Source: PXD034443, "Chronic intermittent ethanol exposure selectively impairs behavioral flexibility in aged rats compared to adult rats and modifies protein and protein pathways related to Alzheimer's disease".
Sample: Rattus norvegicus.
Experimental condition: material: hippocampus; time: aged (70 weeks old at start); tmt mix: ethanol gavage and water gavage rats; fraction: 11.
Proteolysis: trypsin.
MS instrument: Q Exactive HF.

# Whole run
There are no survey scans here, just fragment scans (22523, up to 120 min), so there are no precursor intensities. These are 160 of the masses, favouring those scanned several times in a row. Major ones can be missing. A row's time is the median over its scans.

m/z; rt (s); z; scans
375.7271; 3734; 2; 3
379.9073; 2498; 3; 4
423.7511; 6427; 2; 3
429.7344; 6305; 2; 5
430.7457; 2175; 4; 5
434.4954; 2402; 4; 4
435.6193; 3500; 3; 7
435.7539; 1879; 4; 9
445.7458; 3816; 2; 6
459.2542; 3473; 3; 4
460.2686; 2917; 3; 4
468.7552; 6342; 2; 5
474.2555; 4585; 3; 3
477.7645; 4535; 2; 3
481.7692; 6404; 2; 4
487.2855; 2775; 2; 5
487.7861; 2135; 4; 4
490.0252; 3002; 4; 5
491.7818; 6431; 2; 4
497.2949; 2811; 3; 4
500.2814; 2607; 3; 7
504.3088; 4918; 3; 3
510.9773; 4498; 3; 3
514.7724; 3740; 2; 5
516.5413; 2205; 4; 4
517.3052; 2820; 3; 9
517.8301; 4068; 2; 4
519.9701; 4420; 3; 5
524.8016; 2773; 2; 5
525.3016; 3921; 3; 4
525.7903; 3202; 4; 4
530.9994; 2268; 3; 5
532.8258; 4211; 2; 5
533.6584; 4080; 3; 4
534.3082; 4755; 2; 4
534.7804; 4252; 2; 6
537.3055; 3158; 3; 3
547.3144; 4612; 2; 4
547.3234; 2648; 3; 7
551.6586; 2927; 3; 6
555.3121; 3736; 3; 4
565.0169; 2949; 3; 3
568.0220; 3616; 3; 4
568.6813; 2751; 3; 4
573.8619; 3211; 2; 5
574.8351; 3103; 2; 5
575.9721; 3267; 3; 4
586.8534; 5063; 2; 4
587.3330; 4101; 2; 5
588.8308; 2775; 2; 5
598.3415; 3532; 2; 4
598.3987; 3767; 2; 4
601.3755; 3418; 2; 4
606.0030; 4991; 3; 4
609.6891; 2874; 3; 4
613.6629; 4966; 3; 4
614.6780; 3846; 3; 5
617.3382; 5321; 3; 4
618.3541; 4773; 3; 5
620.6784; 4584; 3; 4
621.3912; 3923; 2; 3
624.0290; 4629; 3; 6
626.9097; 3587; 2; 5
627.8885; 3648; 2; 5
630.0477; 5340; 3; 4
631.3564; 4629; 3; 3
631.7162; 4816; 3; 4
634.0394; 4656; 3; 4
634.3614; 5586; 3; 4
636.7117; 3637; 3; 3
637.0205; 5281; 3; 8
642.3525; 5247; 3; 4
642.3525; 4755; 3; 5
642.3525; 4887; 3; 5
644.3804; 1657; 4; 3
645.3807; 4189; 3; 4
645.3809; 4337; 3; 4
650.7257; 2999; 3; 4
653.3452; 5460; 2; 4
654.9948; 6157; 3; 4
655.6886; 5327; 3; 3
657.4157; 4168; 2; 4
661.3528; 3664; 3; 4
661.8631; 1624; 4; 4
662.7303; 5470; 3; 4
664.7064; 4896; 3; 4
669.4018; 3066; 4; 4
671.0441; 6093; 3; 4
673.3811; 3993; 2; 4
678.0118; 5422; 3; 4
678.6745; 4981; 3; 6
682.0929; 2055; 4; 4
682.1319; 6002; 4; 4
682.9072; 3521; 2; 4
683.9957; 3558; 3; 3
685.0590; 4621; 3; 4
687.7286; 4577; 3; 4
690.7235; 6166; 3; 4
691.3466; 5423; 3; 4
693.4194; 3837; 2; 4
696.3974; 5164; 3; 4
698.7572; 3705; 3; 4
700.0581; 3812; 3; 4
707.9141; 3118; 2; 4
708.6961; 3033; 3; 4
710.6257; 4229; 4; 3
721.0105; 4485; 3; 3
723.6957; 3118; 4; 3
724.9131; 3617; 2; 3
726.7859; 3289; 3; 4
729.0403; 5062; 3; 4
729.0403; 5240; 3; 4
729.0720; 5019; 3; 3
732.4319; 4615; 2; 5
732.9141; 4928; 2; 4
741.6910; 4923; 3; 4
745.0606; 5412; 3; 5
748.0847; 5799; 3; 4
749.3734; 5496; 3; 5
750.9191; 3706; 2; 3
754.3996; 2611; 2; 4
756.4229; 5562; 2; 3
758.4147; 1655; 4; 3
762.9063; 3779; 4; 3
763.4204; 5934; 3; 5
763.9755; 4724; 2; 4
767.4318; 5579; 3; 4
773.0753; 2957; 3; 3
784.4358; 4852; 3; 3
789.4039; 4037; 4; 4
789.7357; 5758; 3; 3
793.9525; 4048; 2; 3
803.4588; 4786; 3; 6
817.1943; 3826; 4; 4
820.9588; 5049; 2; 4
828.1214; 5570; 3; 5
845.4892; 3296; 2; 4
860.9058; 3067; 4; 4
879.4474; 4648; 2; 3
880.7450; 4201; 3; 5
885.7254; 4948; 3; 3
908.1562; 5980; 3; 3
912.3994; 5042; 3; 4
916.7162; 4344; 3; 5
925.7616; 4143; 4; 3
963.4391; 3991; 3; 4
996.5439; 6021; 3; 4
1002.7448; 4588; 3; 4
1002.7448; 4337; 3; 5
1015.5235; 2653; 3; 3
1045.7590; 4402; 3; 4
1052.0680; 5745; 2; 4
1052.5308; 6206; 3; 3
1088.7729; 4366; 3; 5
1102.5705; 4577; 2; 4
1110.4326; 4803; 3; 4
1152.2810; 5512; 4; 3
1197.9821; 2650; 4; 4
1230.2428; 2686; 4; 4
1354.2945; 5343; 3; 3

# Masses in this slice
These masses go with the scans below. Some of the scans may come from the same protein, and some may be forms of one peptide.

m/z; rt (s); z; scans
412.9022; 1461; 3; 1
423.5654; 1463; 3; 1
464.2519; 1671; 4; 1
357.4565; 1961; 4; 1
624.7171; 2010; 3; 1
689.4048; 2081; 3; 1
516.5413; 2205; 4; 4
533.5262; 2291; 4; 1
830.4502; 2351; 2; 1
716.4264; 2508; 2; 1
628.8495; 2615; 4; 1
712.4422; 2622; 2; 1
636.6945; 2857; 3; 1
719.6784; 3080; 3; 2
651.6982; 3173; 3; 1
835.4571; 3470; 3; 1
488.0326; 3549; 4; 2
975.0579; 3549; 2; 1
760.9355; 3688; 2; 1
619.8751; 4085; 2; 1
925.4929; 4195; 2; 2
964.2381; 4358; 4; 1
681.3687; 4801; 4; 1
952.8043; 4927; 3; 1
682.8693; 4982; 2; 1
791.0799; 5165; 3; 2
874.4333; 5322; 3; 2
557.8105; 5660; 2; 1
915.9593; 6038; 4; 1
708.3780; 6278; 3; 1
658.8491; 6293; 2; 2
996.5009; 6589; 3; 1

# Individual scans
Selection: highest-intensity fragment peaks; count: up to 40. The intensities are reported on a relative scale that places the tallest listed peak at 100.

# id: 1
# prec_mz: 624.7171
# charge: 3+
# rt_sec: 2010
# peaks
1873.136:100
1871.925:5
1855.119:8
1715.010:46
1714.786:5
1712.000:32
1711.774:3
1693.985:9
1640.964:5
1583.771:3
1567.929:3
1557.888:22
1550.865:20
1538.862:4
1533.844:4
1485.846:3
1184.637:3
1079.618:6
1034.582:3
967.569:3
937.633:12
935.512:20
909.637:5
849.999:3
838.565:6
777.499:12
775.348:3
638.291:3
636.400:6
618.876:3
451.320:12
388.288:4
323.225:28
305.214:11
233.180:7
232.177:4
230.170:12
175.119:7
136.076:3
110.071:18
Best candidate: [TMTpro]-TK[TMTpro]VPSDANK[TMTpro]
ID confidence: 90%
Source protein: tRNA endonuclease ANKZF1 (Ankzf1, Q66H85)
Fragment assignments: 451.320 -> y1; 636.400 -> y3; 935.512 -> y6; 1034.582 -> y7; 838.565 -> b2; 937.633 -> b3; 618.876 -> b6++; 909.637 -> a3; 305.214 -> tag ion

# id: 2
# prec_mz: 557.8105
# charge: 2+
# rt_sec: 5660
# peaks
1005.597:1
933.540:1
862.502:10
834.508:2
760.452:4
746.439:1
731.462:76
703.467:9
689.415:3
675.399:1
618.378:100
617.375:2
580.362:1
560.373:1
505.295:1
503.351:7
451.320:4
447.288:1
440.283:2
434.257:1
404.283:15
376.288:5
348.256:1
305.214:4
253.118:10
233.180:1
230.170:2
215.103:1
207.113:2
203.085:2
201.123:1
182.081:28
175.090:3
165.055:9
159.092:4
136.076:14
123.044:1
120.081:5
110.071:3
Best candidate: [TMTpro]-VVDLMAY
ID confidence: 99%
Source protein: Glyceraldehyde-3-phosphate dehydrogenase (Gapdh, P04797)
Fragment assignments: 182.081 -> y1; 253.118 -> y2; 404.283 -> b1; 503.351 -> b2; 618.378 -> b3; 731.462 -> b4; 862.502 -> b5; 933.540 -> b6; 376.288 -> a1; 703.467 -> a4; 834.508 -> a5; 175.090 -> MA-CO internal; 203.085 -> MA internal; 215.103 -> VD internal; 136.076 -> imm. Y; 305.214 -> tag ion

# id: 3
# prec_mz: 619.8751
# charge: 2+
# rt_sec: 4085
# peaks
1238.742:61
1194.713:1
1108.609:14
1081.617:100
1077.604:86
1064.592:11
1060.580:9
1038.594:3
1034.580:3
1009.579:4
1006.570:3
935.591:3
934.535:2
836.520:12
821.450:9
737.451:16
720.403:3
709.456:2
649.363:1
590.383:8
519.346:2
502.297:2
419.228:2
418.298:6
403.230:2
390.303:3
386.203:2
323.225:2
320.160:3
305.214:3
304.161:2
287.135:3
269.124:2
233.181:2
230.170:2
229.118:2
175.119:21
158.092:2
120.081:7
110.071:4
Best candidate: [TMTpro]-ITAFVVER
ID confidence: 99%
Source protein: Very long-chain specific acyl-CoA dehydrogenase, mitochondrial (Acadvl, P45953)
Fragment assignments: 175.119 -> y1; 304.161 -> y2; 403.230 -> y3; 502.297 -> y4; 649.363 -> y5; 720.403 -> y6; 821.450 -> y7; 418.298 -> b1; 519.346 -> b2; 590.383 -> b3; 737.451 -> b4; 836.520 -> b5; 935.591 -> b6; 158.092 -> y1-NH3; 287.135 -> y2-NH3; 386.203 -> y3-NH3; 390.303 -> a1; 709.456 -> a4; 1238.742 -> p; 320.160 -> TAF internal; 419.228 -> TAFV internal; 120.081 -> imm. F; 305.214 -> tag ion

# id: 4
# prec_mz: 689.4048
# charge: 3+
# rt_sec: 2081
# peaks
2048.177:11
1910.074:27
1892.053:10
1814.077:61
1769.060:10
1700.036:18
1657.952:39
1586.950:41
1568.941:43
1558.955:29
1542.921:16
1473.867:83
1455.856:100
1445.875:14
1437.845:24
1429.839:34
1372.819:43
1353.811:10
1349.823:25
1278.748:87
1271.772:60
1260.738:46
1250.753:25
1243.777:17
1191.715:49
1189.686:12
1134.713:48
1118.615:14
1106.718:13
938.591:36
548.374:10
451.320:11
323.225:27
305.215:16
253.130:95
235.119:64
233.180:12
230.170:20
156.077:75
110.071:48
Best candidate: [TMTpro]-NSK[TMTpro]PVHTTILNPH
ID confidence: 99%
Source protein: Calcium/calmodulin-dependent protein kinase type II subunit alpha (Camk2a, P11275)
Fragment assignments: 156.077 -> y1; 253.130 -> y2; 938.591 -> b3; 1134.713 -> b5; 1271.772 -> b6; 1372.819 -> b7; 1473.867 -> b8; 1586.950 -> b9; 1700.036 -> b10; 1814.077 -> b11; 235.119 -> y2-H2O; 1542.921 -> y11-H2O; 1455.856 -> b8-H2O; 1568.941 -> b9-H2O; 1106.718 -> a5; 1243.777 -> a6; 1445.875 -> a8; 1558.955 -> a9; 110.071 -> imm. H; 305.215 -> tag ion

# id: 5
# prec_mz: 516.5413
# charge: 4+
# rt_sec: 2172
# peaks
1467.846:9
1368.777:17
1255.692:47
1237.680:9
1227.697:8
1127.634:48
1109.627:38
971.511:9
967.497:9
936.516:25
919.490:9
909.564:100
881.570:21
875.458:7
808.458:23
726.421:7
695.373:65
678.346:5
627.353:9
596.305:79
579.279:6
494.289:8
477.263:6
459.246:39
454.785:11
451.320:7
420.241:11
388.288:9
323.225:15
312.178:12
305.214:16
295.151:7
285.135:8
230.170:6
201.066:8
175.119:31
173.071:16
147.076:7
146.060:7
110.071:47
Best candidate: [TMTpro]-DGK[TMTpro]W[Dioxidation]QIVHFHR
ID confidence: 90%
Source protein: Calcium/calmodulin-dependent protein kinase type II subunit alpha (Camk2a, P11275)
Fragment assignments: 175.119 -> y1; 312.178 -> y2; 459.246 -> y3; 596.305 -> y4; 695.373 -> y5; 808.458 -> y6; 936.516 -> y7; 420.241 -> b1; 477.263 -> b2; 909.564 -> b3; 1127.634 -> b4; 1255.692 -> b5; 1368.777 -> b6; 1467.846 -> b7; 295.151 -> y2-NH3; 579.279 -> y4-NH3; 678.346 -> y5-NH3; 919.490 -> y7-NH3; 1109.627 -> b4-H2O; 1237.680 -> b5-H2O; 881.570 -> a3; 1227.697 -> a5; 285.135 -> HF internal; 110.071 -> imm. H; 305.214 -> tag ion

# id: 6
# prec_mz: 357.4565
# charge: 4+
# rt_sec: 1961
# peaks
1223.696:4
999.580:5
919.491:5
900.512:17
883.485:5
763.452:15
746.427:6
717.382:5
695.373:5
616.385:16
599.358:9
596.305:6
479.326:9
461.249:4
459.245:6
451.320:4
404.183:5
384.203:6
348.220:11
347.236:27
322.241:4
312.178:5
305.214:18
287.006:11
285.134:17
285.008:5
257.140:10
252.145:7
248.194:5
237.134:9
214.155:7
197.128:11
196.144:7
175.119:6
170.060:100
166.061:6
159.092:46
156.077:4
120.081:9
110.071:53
Compared with scan 5, the neutral mass is about 636.34 Da lighter. Recurring here: that scan's y1, y2, y3, y4 and y5.
Best candidate: [TMTpro]-WQIVHFHR
ID confidence: 99%
Source protein: Calcium/calmodulin-dependent protein kinase type II subunit alpha (Camk2a, P11275)
Fragment assignments: 175.119 -> y1; 312.178 -> y2; 459.245 -> y3; 596.305 -> y4; 695.373 -> y5; 919.491 -> y7-NH3; 384.203 -> VHF internal; 110.071 -> imm. H; 120.081 -> imm. F; 159.092 -> imm. W; 305.214 -> tag ion

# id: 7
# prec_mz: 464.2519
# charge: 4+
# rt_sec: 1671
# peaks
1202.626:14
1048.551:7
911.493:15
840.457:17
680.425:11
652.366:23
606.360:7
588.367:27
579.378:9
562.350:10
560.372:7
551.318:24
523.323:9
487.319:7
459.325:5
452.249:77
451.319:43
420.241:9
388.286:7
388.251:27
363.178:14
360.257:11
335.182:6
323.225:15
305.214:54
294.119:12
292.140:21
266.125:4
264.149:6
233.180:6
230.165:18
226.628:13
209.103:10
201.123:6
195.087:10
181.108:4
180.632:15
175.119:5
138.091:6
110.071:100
Best candidate: [TMTpro]-M[Oxidation]VTPGHAC[Carbamidomethyl]TQK[TMTpro]
ID confidence: 99%
Source protein: Fructose-bisphosphate aldolase A (Aldoa, P05065)
Fragment assignments: 451.319 -> y1; 579.378 -> y2; 680.425 -> y3; 840.457 -> y4; 911.493 -> y5; 1048.551 -> y6; 1202.626 -> y8; 452.249 -> b1; 551.318 -> b2; 652.366 -> b3; 562.350 -> y2-NH3; 487.319 -> b2-CH4SO; 588.367 -> b3-CH4SO; 523.323 -> a2; 181.108 -> HA-CO internal; 195.087 -> GH internal; 201.123 -> VT internal; 209.103 -> HA internal; 266.125 -> GHA internal; 292.140 -> PGH internal; 363.178 -> PGHA internal; 110.071 -> imm. H; 305.214 -> tag ion

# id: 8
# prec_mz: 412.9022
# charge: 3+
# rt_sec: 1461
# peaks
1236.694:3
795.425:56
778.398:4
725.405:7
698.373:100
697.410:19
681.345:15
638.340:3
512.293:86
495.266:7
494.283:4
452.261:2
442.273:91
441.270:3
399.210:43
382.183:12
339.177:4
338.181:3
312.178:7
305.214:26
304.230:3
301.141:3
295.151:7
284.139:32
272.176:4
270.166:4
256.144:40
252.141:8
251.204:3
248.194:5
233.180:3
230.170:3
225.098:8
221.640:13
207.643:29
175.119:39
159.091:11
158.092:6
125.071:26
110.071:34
Best candidate: [TMTpro]-HPWISHR
ID confidence: 99%
Source protein: Calcium/calmodulin-dependent protein kinase type II subunit alpha (Camk2a, P11275)
Fragment assignments: 175.119 -> y1; 312.178 -> y2; 399.210 -> y3; 512.293 -> y4; 698.373 -> y5; 795.425 -> y6; 442.273 -> b1; 221.640 -> b1++; 270.166 -> b2++; 725.405 -> b3; 158.092 -> y1-NH3; 295.151 -> y2-NH3; 382.183 -> y3-NH3; 494.283 -> y4-H2O; 495.266 -> y4-NH3; 681.345 -> y5-NH3; 778.398 -> y6-NH3; 697.410 -> a3; 1236.694 -> p; 225.098 -> SH internal; 256.144 -> PW-CO internal; 284.139 -> PW internal; 338.181 -> ISH internal; 110.071 -> imm. H; 159.091 -> imm. W; 305.214 -> tag ion

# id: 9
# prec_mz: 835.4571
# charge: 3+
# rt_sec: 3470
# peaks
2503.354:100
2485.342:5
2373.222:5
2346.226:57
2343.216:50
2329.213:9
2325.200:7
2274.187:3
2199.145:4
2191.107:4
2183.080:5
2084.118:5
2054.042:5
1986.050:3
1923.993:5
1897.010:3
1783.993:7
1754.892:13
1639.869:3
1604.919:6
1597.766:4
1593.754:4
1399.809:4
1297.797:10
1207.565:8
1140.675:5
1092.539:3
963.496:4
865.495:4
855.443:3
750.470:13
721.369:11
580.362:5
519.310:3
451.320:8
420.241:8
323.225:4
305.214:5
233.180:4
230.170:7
Best candidate: [TMTpro]-DVSDIEEDK[TMTpro]DGIEK[TMTpro]
ID confidence: 99%
Source protein: Hexokinase-2 (Hk2, P27881)
Fragment assignments: 451.320 -> y1; 580.362 -> y2; 750.470 -> y4; 865.495 -> y5; 1297.797 -> y6; 1783.993 -> y10; 1986.050 -> y12; 420.241 -> b1; 519.310 -> b2; 721.369 -> b4; 963.496 -> b6; 1092.539 -> b7; 1207.565 -> b8; 1639.869 -> b9; 1754.892 -> b10; 2054.042 -> b13; 305.214 -> tag ion

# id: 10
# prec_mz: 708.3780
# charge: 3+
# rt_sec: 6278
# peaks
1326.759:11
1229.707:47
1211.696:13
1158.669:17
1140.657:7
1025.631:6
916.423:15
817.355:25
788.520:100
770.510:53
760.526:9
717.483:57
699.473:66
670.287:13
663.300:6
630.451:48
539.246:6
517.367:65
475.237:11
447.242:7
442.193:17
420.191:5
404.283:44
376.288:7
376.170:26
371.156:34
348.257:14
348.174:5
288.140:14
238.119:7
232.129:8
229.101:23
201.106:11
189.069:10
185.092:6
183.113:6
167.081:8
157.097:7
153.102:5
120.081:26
Best candidate: [TMTpro]-VIISAPSADAPMFVMGVN
ID confidence: 99%
Source protein: Glyceraldehyde-3-phosphate dehydrogenase (Gapdh, P04797)
Fragment assignments: 232.129 -> y2; 420.191 -> y4; 404.283 -> b1; 517.367 -> b2; 630.451 -> b3; 717.483 -> b4; 788.520 -> b5; 1158.669 -> b9; 1229.707 -> b10; 1326.759 -> b11; 699.473 -> b4-H2O; 770.510 -> b5-H2O; 1025.631 -> b8-H2O; 1140.657 -> b9-H2O; 1211.696 -> b10-H2O; 376.288 -> a1; 760.526 -> a5; 157.097 -> GV internal; 167.081 -> PS-H2O internal; 185.092 -> PS internal; 189.069 -> MG internal; 201.106 -> PM-CO internal; 229.101 -> PM internal; 288.140 -> VMG internal; 371.156 -> PSAD internal; 376.170 -> PMF internal; 442.193 -> PSADA internal; 475.237 -> PMFV internal; 539.246 -> PSADAP internal; 663.300 -> PMFVMG internal; 120.081 -> imm. F

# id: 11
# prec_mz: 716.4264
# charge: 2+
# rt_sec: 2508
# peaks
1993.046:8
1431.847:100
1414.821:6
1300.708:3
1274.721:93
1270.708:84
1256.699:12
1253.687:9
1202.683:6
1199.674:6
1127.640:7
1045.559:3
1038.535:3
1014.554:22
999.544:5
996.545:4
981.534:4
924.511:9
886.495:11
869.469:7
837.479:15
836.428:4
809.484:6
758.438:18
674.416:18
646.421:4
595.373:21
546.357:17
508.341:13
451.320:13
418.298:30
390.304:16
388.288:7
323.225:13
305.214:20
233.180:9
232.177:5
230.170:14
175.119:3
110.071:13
Best candidate: [TMTpro]-IQQYSGK[TMTpro]
ID confidence: 99%
Source protein: Transmembrane protein 186 (Tmem186, Q4KLZ1)
Fragment assignments: 451.320 -> y1; 508.341 -> y2; 595.373 -> y3; 758.438 -> y4; 886.495 -> y5; 1014.554 -> y6; 418.298 -> b1; 546.357 -> b2; 674.416 -> b3; 837.479 -> b4; 924.511 -> b5; 981.534 -> b6; 869.469 -> y5-NH3; 996.545 -> y6-H2O; 390.304 -> a1; 646.421 -> a3; 809.484 -> a4; 1431.847 -> p; 305.214 -> tag ion

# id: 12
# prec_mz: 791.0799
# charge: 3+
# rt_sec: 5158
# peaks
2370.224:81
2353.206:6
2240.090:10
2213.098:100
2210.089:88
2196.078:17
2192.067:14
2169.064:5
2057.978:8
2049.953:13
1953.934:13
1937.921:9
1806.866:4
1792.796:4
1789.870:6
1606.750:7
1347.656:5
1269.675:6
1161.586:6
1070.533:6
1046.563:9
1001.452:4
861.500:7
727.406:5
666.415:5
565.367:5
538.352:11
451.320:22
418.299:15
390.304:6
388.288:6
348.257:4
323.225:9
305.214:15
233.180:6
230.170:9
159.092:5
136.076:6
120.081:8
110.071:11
Best candidate: [TMTpro]-IFTVAQMDDNSIQMK[TMTpro] with a sodium ion in place of a proton (+21.982 Da); the site is not settled
ID confidence: 90%
Source protein: Solute carrier family 12 member 5 (Slc12a5, Q63633) (or a close relative)
Fragment assignments: 451.320 -> y1; 1161.586 -> y7; 1606.750 -> y11; 1806.866 -> y13; 1953.934 -> y14; 418.299 -> b1; 565.367 -> b2; 666.415 -> b3; 1347.656 -> b9; 1789.870 -> b13; 390.304 -> a1; 120.081 -> imm. F; 305.214 -> tag ion

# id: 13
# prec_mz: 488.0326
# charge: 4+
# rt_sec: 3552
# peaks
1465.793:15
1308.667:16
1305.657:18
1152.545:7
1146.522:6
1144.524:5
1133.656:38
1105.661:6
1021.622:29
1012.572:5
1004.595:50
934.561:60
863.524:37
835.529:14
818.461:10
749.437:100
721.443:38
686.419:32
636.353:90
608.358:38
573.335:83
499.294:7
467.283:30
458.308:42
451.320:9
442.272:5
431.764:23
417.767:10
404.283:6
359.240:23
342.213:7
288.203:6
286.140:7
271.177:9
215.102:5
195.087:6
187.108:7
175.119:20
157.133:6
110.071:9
Best candidate: [TMTpro]-HGHLIAAQMLDVAIR
ID confidence: 99%
Source protein: AP-3 complex subunit delta-1 (Ap3d1, F7F0K5)
Fragment assignments: 175.119 -> y1; 288.203 -> y2; 359.240 -> y3; 458.308 -> y4; 573.335 -> y5; 686.419 -> y6; 442.272 -> b1; 499.294 -> b2; 636.353 -> b3; 749.437 -> b4; 431.764 -> b5++; 467.283 -> b6++; 1004.595 -> b7; 271.177 -> y2-NH3; 342.213 -> y3-NH3; 608.358 -> a3; 721.443 -> a4; 187.108 -> DV-CO internal; 195.087 -> GH internal; 215.102 -> DV internal; 286.140 -> DVA internal; 110.071 -> imm. H

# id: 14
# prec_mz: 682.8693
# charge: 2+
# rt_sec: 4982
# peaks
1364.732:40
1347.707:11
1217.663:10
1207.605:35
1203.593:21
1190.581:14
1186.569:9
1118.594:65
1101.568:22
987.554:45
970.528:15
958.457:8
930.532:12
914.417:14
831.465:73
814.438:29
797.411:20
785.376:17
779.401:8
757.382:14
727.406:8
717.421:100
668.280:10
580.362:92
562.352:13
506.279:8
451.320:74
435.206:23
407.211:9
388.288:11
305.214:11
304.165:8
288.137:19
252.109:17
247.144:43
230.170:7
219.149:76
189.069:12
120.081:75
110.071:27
Best candidate: FVMGVNHEK[TMTpro]
ID confidence: 99%
Source protein: Glyceraldehyde-3-phosphate dehydrogenase (Gapdh, P04797)
Fragment assignments: 451.320 -> y1; 580.362 -> y2; 717.421 -> y3; 831.465 -> y4; 930.532 -> y5; 987.554 -> y6; 1118.594 -> y7; 1217.663 -> y8; 247.144 -> b2; 435.206 -> b4; 785.376 -> b7; 914.417 -> b8; 562.352 -> y2-H2O; 814.438 -> y4-NH3; 970.528 -> y6-NH3; 1101.568 -> y7-NH3; 219.149 -> a2; 407.211 -> a4; 757.382 -> a7; 1364.732 -> p; 189.069 -> MG internal; 252.109 -> NH internal; 288.137 -> VMG internal; 110.071 -> imm. H; 120.081 -> imm. F; 305.214 -> tag ion

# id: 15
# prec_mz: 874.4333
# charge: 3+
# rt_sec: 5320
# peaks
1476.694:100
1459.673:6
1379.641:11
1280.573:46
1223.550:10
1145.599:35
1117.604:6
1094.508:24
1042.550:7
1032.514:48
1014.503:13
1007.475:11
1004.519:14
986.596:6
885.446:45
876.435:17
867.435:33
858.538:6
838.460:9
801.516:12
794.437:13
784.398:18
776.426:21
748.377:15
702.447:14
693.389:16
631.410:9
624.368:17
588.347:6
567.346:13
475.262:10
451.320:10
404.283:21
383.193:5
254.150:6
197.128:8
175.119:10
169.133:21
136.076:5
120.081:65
Best candidate: [TMTpro]-VYGC[Carbamidomethyl]TFLPVGESMQC[Carbamidomethyl]LSNVR
ID confidence: 99%
Source protein: WD repeat-containing protein 81 (Wdr81, D4A929)
Fragment assignments: 175.119 -> y1; 475.262 -> y4; 588.347 -> y5; 748.377 -> y6; 876.435 -> y7; 1007.475 -> y8; 1094.508 -> y9; 1223.550 -> y10; 1280.573 -> y11; 1379.641 -> y12; 1476.694 -> y13; 404.283 -> b1; 567.346 -> b2; 624.368 -> b3; 784.398 -> b4; 885.446 -> b5; 1032.514 -> b6; 1145.599 -> b7; 1459.673 -> y13-NH3; 867.435 -> b5-H2O; 1014.503 -> b6-H2O; 1004.519 -> a6; 1117.604 -> a7; 169.133 -> PV-CO internal; 197.128 -> PV internal; 254.150 -> PVG internal; 383.193 -> PVGE internal; 120.081 -> imm. F; 136.076 -> imm. Y

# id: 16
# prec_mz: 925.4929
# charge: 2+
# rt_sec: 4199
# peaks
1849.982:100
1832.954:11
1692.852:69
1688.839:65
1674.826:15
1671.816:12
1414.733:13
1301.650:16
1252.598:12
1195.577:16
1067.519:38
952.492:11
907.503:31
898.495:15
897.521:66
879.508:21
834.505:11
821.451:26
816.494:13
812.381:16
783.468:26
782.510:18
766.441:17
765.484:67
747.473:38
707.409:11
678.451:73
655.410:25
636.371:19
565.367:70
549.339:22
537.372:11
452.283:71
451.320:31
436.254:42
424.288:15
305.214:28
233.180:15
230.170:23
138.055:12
Best candidate: [TMTpro]-MLSANMDQGFK[TMTpro]
ID confidence: 99%
Source protein: Very long-chain specific acyl-CoA dehydrogenase, mitochondrial (Acadvl, P45953)
Fragment assignments: 451.320 -> y1; 655.410 -> y3; 783.468 -> y4; 898.495 -> y5; 1301.650 -> y9; 1414.733 -> y10; 436.254 -> b1; 549.339 -> b2; 636.371 -> b3; 707.409 -> b4; 821.451 -> b5; 952.492 -> b6; 1067.519 -> b7; 1195.577 -> b8; 1252.598 -> b9; 766.441 -> y4-NH3; 1849.982 -> p; 305.214 -> tag ion

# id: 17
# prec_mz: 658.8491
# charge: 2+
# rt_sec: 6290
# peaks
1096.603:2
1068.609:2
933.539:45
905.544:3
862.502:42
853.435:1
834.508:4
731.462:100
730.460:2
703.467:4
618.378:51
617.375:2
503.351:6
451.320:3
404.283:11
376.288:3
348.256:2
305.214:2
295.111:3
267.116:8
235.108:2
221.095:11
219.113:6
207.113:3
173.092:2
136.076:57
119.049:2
Relative to scan 2, this peptide measures about 202.08 Da heavier. Shared peaks include that scan's b1, b2, b3, b4, b5 and b6.
Best candidate: [TMTpro]-VVDLMAYMA
ID confidence: 99%
Source protein: Glyceraldehyde-3-phosphate dehydrogenase (Gapdh, P04797)
Fragment assignments: 221.095 -> y2; 404.283 -> b1; 503.351 -> b2; 618.378 -> b3; 731.462 -> b4; 862.502 -> b5; 933.539 -> b6; 1096.603 -> b7; 376.288 -> a1; 703.467 -> a4; 834.508 -> a5; 905.544 -> a6; 1068.609 -> a7; 207.113 -> AY-CO internal; 235.108 -> AY internal; 267.116 -> YM-CO internal; 295.111 -> YM internal; 136.076 -> imm. Y; 305.214 -> tag ion

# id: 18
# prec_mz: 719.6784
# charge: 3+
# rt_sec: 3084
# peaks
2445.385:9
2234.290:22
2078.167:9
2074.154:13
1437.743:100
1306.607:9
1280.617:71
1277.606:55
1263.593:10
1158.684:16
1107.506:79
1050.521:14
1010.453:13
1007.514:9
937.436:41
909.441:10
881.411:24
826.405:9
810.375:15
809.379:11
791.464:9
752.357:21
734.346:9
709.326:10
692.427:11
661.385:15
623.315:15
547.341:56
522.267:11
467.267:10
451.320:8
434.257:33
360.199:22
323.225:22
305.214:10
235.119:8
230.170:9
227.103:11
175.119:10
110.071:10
Best candidate: [TMTpro]-GC[Carbamidomethyl]TEGQLPEATFSDGQR
ID confidence: 99%
Source protein: WD repeat-containing protein 81 (Wdr81, D4A929)
Fragment assignments: 175.119 -> y1; 360.199 -> y3; 709.326 -> y6; 810.375 -> y7; 881.411 -> y8; 1010.453 -> y9; 1107.506 -> y10; 522.267 -> b2; 623.315 -> b3; 752.357 -> b4; 809.379 -> b5; 937.436 -> b6; 1050.521 -> b7; 734.346 -> b4-H2O; 909.441 -> a6; 305.214 -> tag ion

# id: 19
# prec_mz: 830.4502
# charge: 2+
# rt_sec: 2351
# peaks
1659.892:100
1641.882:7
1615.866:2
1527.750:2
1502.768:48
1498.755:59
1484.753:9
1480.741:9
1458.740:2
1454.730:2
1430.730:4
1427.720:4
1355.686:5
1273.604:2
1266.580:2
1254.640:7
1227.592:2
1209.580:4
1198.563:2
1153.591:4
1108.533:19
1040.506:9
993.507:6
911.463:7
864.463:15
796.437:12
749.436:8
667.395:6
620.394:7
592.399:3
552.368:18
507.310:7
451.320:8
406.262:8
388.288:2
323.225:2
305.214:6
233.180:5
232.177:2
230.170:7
Best candidate: [TMTpro]-TTIEDEDTK[TMTpro]
ID confidence: 99%
Source protein: Calcium/calmodulin-dependent protein kinase type II subunit alpha (Camk2a, P11275)
Fragment assignments: 451.320 -> y1; 552.368 -> y2; 667.395 -> y3; 796.437 -> y4; 911.463 -> y5; 1040.506 -> y6; 1153.591 -> y7; 1254.640 -> y8; 406.262 -> b1; 507.310 -> b2; 620.394 -> b3; 749.436 -> b4; 864.463 -> b5; 993.507 -> b6; 1108.533 -> b7; 1209.580 -> b8; 592.399 -> a3; 1659.892 -> p; 305.214 -> tag ion

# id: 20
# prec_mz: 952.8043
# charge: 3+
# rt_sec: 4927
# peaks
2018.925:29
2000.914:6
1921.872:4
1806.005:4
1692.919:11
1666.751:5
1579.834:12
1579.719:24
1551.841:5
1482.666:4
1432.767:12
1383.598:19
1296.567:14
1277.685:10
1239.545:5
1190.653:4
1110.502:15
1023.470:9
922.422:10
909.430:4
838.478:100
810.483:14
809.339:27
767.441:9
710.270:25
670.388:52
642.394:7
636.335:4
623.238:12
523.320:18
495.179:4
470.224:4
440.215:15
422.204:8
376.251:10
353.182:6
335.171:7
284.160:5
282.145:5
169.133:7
Best candidate: [TMTpro]-AFFPAPPSASPVSGESTIVSGAC[Carbamidomethyl]C[Carbamidomethyl]R
ID confidence: 99%
Source protein: Phospholipid phosphatase related 2 (Plppr2, F1LR33)
Fragment assignments: 495.179 -> y3; 623.238 -> y5; 710.270 -> y6; 809.339 -> y7; 922.422 -> y8; 1023.470 -> y9; 1110.502 -> y10; 1239.545 -> y11; 1296.567 -> y12; 1383.598 -> y13; 1482.666 -> y14; 1579.719 -> y15; 1666.751 -> y16; 1921.872 -> y19; 2018.925 -> y20; 376.251 -> b1; 523.320 -> b2; 670.388 -> b3; 767.441 -> b4; 838.478 -> b5; 1190.653 -> b9; 1277.685 -> b10; 2000.914 -> y20-H2O; 642.394 -> a3; 810.483 -> a5; 282.145 -> PPS internal; 284.160 -> SPV internal; 353.182 -> APPS internal; 440.215 -> PPSAS internal; 470.224 -> PVSGE internal

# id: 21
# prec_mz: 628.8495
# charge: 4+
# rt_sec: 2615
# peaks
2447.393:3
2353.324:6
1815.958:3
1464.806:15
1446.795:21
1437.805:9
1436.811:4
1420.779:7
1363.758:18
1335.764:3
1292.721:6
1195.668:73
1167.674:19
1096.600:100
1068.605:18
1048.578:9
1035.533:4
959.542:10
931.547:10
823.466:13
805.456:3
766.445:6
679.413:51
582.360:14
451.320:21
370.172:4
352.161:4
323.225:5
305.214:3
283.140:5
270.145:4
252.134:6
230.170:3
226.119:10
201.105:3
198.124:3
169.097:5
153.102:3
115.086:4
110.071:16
Best candidate: [TMTpro]-RGPGMGVHVPATPQGSPMK[TMTpro]
ID confidence: 99%
Source protein: Tubulin-specific chaperone cofactor E-like protein (Tbcel, Q5PQJ7)
Fragment assignments: 451.320 -> y1; 582.360 -> y2; 679.413 -> y3; 766.445 -> y4; 823.466 -> y5; 1048.578 -> y7; 959.542 -> b7; 1096.600 -> b8; 1195.668 -> b9; 1292.721 -> b10; 1363.758 -> b11; 1464.806 -> b12; 805.456 -> y5-H2O; 1446.795 -> b12-H2O; 1815.958 -> b16-H2O; 931.547 -> a7; 1068.605 -> a8; 1167.674 -> a9; 1335.764 -> a11; 1436.811 -> a12; 169.097 -> PA internal; 198.124 -> PQ-CO internal; 226.119 -> PQ internal; 252.134 -> PAT-H2O internal; 270.145 -> PAT internal; 283.140 -> PQG internal; 370.172 -> PQGS internal; 110.071 -> imm. H; 305.214 -> tag ion

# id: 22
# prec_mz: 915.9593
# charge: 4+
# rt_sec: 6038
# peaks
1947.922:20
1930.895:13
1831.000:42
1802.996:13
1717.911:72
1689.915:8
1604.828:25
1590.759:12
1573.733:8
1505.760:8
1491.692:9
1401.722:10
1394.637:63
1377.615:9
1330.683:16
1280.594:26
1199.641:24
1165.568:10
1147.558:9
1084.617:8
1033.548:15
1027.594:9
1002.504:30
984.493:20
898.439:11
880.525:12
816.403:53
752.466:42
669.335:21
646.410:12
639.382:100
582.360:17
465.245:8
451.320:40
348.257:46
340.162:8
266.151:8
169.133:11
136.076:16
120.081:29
Best candidate: [TMTpro]-C[Carbamidomethyl]FGFVSYDNPVSAQAAIQAMN[Deamidated]GFQIGMK[TMTpro]
ID confidence: 99%
Source protein: CUGBP Elav-like family member 2 (Celf2, Q792H5)
Fragment assignments: 451.320 -> y1; 582.360 -> y2; 639.382 -> y3; 752.466 -> y4; 880.525 -> y5; 1027.594 -> y6; 1084.617 -> y7; 1199.641 -> y8; 1330.683 -> y9; 1401.722 -> y10; 465.245 -> b1; 669.335 -> b3; 816.403 -> b4; 1002.504 -> b6; 1165.568 -> b7; 1280.594 -> b8; 1394.637 -> b9; 1491.692 -> b10; 1590.759 -> b11; 1947.922 -> b15; 984.493 -> b6-H2O; 1147.558 -> b7-H2O; 1377.615 -> b9-NH3; 1573.733 -> b11-NH3; 1930.895 -> b15-NH3; 120.081 -> imm. F; 136.076 -> imm. Y

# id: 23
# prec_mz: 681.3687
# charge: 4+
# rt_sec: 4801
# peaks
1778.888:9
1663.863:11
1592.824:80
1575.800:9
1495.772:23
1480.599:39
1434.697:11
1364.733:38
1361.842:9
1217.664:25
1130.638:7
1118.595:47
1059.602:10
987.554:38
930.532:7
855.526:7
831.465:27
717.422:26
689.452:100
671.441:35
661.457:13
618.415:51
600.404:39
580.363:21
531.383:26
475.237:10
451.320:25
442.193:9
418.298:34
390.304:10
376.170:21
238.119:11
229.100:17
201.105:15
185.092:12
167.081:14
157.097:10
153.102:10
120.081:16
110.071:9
Against scan 14, this peptide measures about 1357.72 Da heavier. Shared peaks include scan 14's y1, y2, y3, y4, y5, y6, y7 and y8.
Best candidate: [TMTpro]-IISAPSADAPMFVMGVNHEK[TMTpro]
ID confidence: 99%
Source protein: Glyceraldehyde-3-phosphate dehydrogenase (Gapdh, P04797)
Fragment assignments: 451.320 -> y1; 580.363 -> y2; 717.422 -> y3; 831.465 -> y4; 930.532 -> y5; 987.554 -> y6; 1118.595 -> y7; 1217.664 -> y8; 1364.733 -> y9; 1495.772 -> y10; 1592.824 -> y11; 1663.863 -> y12; 1778.888 -> y13; 418.298 -> b1; 531.383 -> b2; 618.415 -> b3; 689.452 -> b4; 1059.602 -> b8; 1130.638 -> b9; 1575.800 -> y11-NH3; 600.404 -> b3-H2O; 671.441 -> b4-H2O; 855.526 -> b6-H2O; 390.304 -> a1; 661.457 -> a4; 157.097 -> GV internal; 167.081 -> PS-H2O internal; 185.092 -> PS internal; 201.105 -> PM-CO internal; 229.100 -> PM internal; 376.170 -> PMF internal; 442.193 -> PSADA internal; 475.237 -> PMFV internal; 110.071 -> imm. H; 120.081 -> imm. F

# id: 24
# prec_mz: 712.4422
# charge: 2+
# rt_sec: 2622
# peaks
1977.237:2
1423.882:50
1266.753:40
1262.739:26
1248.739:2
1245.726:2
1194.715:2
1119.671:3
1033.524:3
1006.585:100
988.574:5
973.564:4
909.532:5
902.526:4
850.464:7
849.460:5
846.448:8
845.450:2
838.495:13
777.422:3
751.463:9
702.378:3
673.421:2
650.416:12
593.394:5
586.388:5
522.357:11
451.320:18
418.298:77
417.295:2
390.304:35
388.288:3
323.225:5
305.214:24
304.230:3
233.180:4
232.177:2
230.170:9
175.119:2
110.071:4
Best candidate: [TMTpro]-IPASTGAAK[TMTpro]
ID confidence: 99%
Source protein: Glyceraldehyde-3-phosphate dehydrogenase (Gapdh, P04797)
Fragment assignments: 451.320 -> y1; 522.357 -> y2; 593.394 -> y3; 650.416 -> y4; 751.463 -> y5; 838.495 -> y6; 909.532 -> y7; 1006.585 -> y8; 418.298 -> b1; 586.388 -> b3; 673.421 -> b4; 902.526 -> b7; 973.564 -> b8; 988.574 -> y8-H2O; 390.304 -> a1; 1423.882 -> p; 305.214 -> tag ion

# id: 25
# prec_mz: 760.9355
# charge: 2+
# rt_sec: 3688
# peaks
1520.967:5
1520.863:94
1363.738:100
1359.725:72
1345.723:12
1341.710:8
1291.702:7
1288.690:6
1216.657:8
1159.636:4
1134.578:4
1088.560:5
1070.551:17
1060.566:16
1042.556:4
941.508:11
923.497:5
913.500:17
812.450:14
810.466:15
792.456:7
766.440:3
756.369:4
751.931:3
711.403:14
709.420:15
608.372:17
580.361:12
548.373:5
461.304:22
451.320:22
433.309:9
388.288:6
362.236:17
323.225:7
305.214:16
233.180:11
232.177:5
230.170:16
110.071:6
Best candidate: [TMTpro]-GVFTTMEK[TMTpro]
ID confidence: 99%
Source protein: Glyceraldehyde-3-phosphate dehydrogenase (Gapdh, P04797)
Fragment assignments: 451.320 -> y1; 580.361 -> y2; 711.403 -> y3; 812.450 -> y4; 913.500 -> y5; 1060.566 -> y6; 1159.636 -> y7; 362.236 -> b1; 461.304 -> b2; 608.372 -> b3; 709.420 -> b4; 810.466 -> b5; 941.508 -> b6; 1070.551 -> b7; 1042.556 -> y6-H2O; 792.456 -> b5-H2O; 923.497 -> b6-H2O; 433.309 -> a2; 751.931 -> p-H2O++; 1520.863 -> p; 305.214 -> tag ion

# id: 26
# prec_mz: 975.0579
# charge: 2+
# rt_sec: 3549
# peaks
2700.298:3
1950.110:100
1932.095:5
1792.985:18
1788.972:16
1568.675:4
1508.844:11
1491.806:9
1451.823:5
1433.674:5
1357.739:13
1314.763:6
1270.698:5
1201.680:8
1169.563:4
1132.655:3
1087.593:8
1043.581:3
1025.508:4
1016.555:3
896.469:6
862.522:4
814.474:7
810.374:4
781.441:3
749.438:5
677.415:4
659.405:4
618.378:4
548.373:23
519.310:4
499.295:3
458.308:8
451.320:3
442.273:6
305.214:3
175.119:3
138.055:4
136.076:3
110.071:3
The same neutral mass as scan 13, at another charge and at about the same time. Recurring here: that scan's b1, b2, b4, y1 and y4.
Best candidate: [TMTpro]-HGHLIAAQMLDVAIR
ID confidence: 99%
Source protein: AP-3 complex subunit delta-1 (Ap3d1, F7F0K5)
Fragment assignments: 175.119 -> y1; 458.308 -> y4; 1016.555 -> y9; 1087.593 -> y10; 442.273 -> b1; 499.295 -> b2; 749.438 -> b4; 862.522 -> b5; 1132.655 -> b8; 1491.806 -> b11; 110.071 -> imm. H; 305.214 -> tag ion

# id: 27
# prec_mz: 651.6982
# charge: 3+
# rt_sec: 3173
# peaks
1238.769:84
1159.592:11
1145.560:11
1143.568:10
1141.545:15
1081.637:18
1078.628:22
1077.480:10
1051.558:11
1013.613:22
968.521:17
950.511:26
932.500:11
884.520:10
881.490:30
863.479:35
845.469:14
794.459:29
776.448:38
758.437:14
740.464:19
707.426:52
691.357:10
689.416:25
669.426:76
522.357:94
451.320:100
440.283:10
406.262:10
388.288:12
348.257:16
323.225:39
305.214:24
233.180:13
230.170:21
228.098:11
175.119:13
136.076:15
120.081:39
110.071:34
Best candidate: [TMTpro]-TTLSSSSTGSAFAK[TMTpro]
ID confidence: 99%
Source protein: Mitochondrial antiviral-signaling protein (Mavs, Q66HG9)
Fragment assignments: 451.320 -> y1; 522.357 -> y2; 669.426 -> y3; 740.464 -> y4; 884.520 -> y6; 406.262 -> b1; 707.426 -> b4; 794.459 -> b5; 881.490 -> b6; 968.521 -> b7; 689.416 -> b4-H2O; 776.448 -> b5-H2O; 863.479 -> b6-H2O; 950.511 -> b7-H2O; 1051.558 -> b8-H2O; 120.081 -> imm. F; 305.214 -> tag ion

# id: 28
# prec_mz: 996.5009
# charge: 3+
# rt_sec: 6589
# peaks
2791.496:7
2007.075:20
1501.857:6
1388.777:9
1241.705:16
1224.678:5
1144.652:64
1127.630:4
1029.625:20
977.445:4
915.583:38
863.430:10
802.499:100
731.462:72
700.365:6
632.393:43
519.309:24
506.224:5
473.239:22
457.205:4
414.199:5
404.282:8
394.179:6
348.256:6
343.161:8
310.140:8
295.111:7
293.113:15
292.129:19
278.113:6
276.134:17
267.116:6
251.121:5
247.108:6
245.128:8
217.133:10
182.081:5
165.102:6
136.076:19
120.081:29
Best candidate: [TMTpro]-VDIVAINDPFIDLNYMVYMFQY
ID confidence: 99%
Source protein: Glyceraldehyde-3-phosphate dehydrogenase (Gapdh, P04797)
Fragment assignments: 182.081 -> y1; 310.140 -> y2; 457.205 -> y3; 404.282 -> b1; 519.309 -> b2; 632.393 -> b3; 731.462 -> b4; 802.499 -> b5; 915.583 -> b6; 1029.625 -> b7; 1144.652 -> b8; 1241.705 -> b9; 1388.777 -> b10; 1501.857 -> b11; 2007.075 -> b15; 292.129 -> y2-H2O; 293.113 -> y2-NH3; 1127.630 -> b8-NH3; 1224.678 -> b9-NH3; 217.133 -> PF-CO internal; 245.128 -> PF internal; 267.116 -> YM-CO internal; 276.134 -> FQ internal; 278.113 -> NY internal; 295.111 -> YM internal; 343.161 -> IND internal; 394.179 -> YMV internal; 414.199 -> AIND internal; 473.239 -> DPFI internal; 506.224 -> DLNY internal; 700.365 -> PFIDLN internal; 120.081 -> imm. F; 136.076 -> imm. Y

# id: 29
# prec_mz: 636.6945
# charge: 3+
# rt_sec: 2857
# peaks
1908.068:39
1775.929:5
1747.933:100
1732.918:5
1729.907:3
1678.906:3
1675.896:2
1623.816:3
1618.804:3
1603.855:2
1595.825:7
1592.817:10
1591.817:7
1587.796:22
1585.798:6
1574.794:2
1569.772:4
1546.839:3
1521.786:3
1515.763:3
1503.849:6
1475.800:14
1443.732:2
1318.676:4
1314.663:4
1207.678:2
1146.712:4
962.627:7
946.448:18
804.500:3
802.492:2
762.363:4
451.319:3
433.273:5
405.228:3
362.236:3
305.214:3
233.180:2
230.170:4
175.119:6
Best candidate: [TMTpro]-GAPK[TMTpro]PSPMEVMR
ID confidence: 99%
Source protein: Putative monooxygenase p33MONOX (P33monox, Q5U2R6)
Fragment assignments: 175.119 -> y1; 405.228 -> y3; 762.363 -> y6; 946.448 -> y8; 1475.800 -> y10; 1546.839 -> y11; 362.236 -> b1; 433.273 -> b2; 962.627 -> b4; 1146.712 -> b6; 1503.849 -> b9; 1908.068 -> p; 305.214 -> tag ion

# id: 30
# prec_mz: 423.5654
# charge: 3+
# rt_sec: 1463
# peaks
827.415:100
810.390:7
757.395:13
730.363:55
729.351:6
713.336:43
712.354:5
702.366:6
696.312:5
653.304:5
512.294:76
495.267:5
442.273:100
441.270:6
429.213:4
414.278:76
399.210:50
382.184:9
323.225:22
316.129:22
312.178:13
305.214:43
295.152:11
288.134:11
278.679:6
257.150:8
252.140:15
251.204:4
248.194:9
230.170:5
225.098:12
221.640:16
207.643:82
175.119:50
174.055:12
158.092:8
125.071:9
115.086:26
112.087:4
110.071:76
Relative to scan 8, the neutral mass is about 31.99 Da heavier. Shared peaks include that scan's b1, b1++, y1, y2, y3 and y4. Moved by the same mass: scan 8's b3 to 757.395, y5 to 730.363, y6 to 827.415.
Best candidate: [TMTpro]-HPW[Dioxidation]ISHR
ID confidence: 90%
Source protein: Calcium/calmodulin-dependent protein kinase type II subunit alpha (Camk2a, P11275)
Fragment assignments: 175.119 -> y1; 312.178 -> y2; 399.210 -> y3; 512.294 -> y4; 730.363 -> y5; 827.415 -> y6; 442.273 -> b1; 221.640 -> b1++; 757.395 -> b3; 158.092 -> y1-NH3; 295.152 -> y2-NH3; 382.184 -> y3-NH3; 495.267 -> y4-NH3; 712.354 -> y5-H2O; 713.336 -> y5-NH3; 810.390 -> y6-NH3; 414.278 -> a1; 225.098 -> SH internal; 288.134 -> PW[Dioxidation]-CO internal; 316.129 -> PW[Dioxidation] internal; 429.213 -> PW[Dioxidation]I internal; 653.304 -> PW[Dioxidation]ISH internal; 110.071 -> imm. H; 112.087 -> imm. R-NH3; 305.214 -> tag ion

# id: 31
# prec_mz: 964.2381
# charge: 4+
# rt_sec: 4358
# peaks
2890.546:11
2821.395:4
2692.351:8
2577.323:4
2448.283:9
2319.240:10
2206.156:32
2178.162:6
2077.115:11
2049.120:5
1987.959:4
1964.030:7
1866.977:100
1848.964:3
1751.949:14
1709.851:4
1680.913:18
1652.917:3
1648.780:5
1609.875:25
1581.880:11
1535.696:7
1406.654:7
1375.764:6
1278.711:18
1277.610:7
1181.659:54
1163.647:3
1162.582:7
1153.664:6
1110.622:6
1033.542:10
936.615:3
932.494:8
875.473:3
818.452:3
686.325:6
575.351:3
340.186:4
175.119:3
Best candidate: [TMTpro]-ERPAPPGTAPPPHAADPLELEEDETGGGWSTVLR
ID confidence: 99%
Source protein: PiggyBac transposable element derived 5 (Pgbd5, D3ZSZ4)
Fragment assignments: 175.119 -> y1; 575.351 -> y5; 818.452 -> y7; 875.473 -> y8; 932.494 -> y9; 1033.542 -> y10; 1162.582 -> y11; 1277.610 -> y12; 1406.654 -> y13; 1535.696 -> y14; 1648.780 -> y15; 1987.959 -> y18; 1110.622 -> b8; 1181.659 -> b9; 1278.711 -> b10; 1375.764 -> b11; 1609.875 -> b13; 1680.913 -> b14; 1751.949 -> b15; 1866.977 -> b16; 1964.030 -> b17; 2077.115 -> b18; 2206.156 -> b19; 2319.240 -> b20; 2448.283 -> b21; 2577.323 -> b22; 2692.351 -> b23; 2821.395 -> b24; 1163.647 -> b9-H2O; 1848.964 -> b16-H2O; 1153.664 -> a9; 1581.880 -> a13; 1652.917 -> a14; 2049.120 -> a18; 2178.162 -> a19; 340.186 -> PLE internal

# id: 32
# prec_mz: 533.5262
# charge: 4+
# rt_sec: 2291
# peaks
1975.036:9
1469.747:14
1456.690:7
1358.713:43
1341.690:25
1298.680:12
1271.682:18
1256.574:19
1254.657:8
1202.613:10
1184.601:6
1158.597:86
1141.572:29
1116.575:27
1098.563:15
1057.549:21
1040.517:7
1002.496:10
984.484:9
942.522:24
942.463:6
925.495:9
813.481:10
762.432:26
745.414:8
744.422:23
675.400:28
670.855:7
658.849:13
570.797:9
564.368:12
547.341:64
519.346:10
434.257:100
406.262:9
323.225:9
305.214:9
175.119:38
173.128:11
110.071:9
Best candidate: [TMTpro]-EIQSITDES[Phospho]RGSIRR
ID confidence: 55%
Lower-ranked matches: [TMTpro]-EIQSITDESRGS[Phospho]IRR, 40%
The doubt is over which residue is modified.
Source protein: Solute carrier family 12 member 5 (Slc12a5, Q63633)
Fragment assignments for the first candidate: 175.119 -> y1; 1256.574 -> y10; 1456.690 -> y12; 434.257 -> b1; 547.341 -> b2; 675.400 -> b3; 762.432 -> b4; 813.481 -> y7-H3PO4; 942.522 -> y8-H3PO4; 1057.549 -> y9-H3PO4; 1158.597 -> y10-H3PO4; 1271.682 -> y11-H3PO4; 1358.713 -> y12-H3PO4; 744.422 -> b4-H2O; 1202.613 -> b8-H2O; 406.262 -> a1; 519.346 -> a2; 305.214 -> tag ion

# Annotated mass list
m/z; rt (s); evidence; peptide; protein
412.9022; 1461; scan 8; [TMTpro]-HPWISHR; Camk2a
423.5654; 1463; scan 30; [TMTpro]-HPW[Dioxidation]ISHR; Camk2a
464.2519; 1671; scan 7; [TMTpro]-M[Oxidation]VTPGHAC[Carbamidomethyl]TQK[TMTpro]; Aldoa
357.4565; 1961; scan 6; [TMTpro]-WQIVHFHR; Camk2a
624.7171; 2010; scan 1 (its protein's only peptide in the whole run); [TMTpro]-TK[TMTpro]VPSDANK[TMTpro]; Ankzf1 (rests on one peptide)
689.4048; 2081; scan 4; [TMTpro]-NSK[TMTpro]PVHTTILNPH; Camk2a
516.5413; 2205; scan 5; [TMTpro]-DGK[TMTpro]W[Dioxidation]QIVHFHR; Camk2a
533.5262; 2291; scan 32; [TMTpro]-EIQSITDES[Phospho]RGSIRR (site uncertain); Slc12a5
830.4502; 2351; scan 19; [TMTpro]-TTIEDEDTK[TMTpro]; Camk2a
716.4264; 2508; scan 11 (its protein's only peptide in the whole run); [TMTpro]-IQQYSGK[TMTpro]; Tmem186 (rests on one peptide)
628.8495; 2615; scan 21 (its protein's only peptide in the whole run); [TMTpro]-RGPGMGVHVPATPQGSPMK[TMTpro]; Tbcel (rests on one peptide)
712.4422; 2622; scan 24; [TMTpro]-IPASTGAAK[TMTpro]; Gapdh
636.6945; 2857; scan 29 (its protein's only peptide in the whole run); [TMTpro]-GAPK[TMTpro]PSPMEVMR; P33monox (rests on one peptide)
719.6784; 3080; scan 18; [TMTpro]-GC[Carbamidomethyl]TEGQLPEATFSDGQR; Wdr81
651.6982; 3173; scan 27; [TMTpro]-TTLSSSSTGSAFAK[TMTpro]; Mavs
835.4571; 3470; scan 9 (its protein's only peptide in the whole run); [TMTpro]-DVSDIEEDK[TMTpro]DGIEK[TMTpro]; Hk2 (rests on one peptide)
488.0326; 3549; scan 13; [TMTpro]-HGHLIAAQMLDVAIR; Ap3d1
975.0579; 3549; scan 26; [TMTpro]-HGHLIAAQMLDVAIR; Ap3d1
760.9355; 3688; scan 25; [TMTpro]-GVFTTMEK[TMTpro]; Gapdh
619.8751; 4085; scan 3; [TMTpro]-ITAFVVER; Acadvl
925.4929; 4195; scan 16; [TMTpro]-MLSANMDQGFK[TMTpro]; Acadvl
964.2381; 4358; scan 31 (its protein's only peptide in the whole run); [TMTpro]-ERPAPPGTAPPPHAADPLELEEDETGGGWSTVLR; Pgbd5 (rests on one peptide)
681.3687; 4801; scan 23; [TMTpro]-IISAPSADAPMFVMGVNHEK[TMTpro]; Gapdh
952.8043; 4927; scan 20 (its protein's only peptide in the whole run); [TMTpro]-AFFPAPPSASPVSGESTIVSGAC[Carbamidomethyl]C[Carbamidomethyl]R; Plppr2 (rests on one peptide)
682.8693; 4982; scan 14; FVMGVNHEK[TMTpro]; Gapdh
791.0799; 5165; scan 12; [TMTpro]-IFTVAQMDDNSIQMK[TMTpro] with a sodium ion in place of a proton (+21.982 Da) (unlocalised); Slc12a5 (or a close relative)
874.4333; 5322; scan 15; [TMTpro]-VYGC[Carbamidomethyl]TFLPVGESMQC[Carbamidomethyl]LSNVR; Wdr81
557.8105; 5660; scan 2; [TMTpro]-VVDLMAY; Gapdh
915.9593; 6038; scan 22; [TMTpro]-C[Carbamidomethyl]FGFVSYDNPVSAQAAIQAMN[Deamidated]GFQIGMK[TMTpro]; Celf2
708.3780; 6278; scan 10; [TMTpro]-VIISAPSADAPMFVMGVN; Gapdh
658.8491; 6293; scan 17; [TMTpro]-VVDLMAYMA; Gapdh
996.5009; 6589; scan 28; [TMTpro]-VDIVAINDPFIDLNYMVYMFQY; Gapdh

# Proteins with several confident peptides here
- Scans 2, 10, 14, 17, 23, 24, 25 and 28: 8 peptides of Glyceraldehyde-3-phosphate dehydrogenase (Gapdh, P04797). These scans cover residues 26-47, 98-105, 117-137, 205-213 and 322-330 of its 333 residues.
- Scans 3 and 16: 2 peptides of Very long-chain specific acyl-CoA dehydrogenase, mitochondrial (Acadvl, P45953). These scans cover residues 279-286 and 399-409 of its 655 residues.
- Scans 4, 5, 6, 8, 19 and 30: 5 peptides of Calcium/calmodulin-dependent protein kinase type II subunit alpha (Camk2a, P11275). These scans cover residues 268-274, 336-344, 406-418 and 459-469 of its 478 residues.
- Scans 12 and 32: 2 peptides of Solute carrier family 12 member 5 (Slc12a5, Q63633). These scans cover residues 881-895 and 952-966 of its 1139 residues. 1 of the peptides could also come from a close relative.
- Scans 15 and 18: 2 peptides of WD repeat-containing protein 81 (Wdr81, D4A929). These scans cover residues 182-201 and 1441-1457 of its 1933 residues.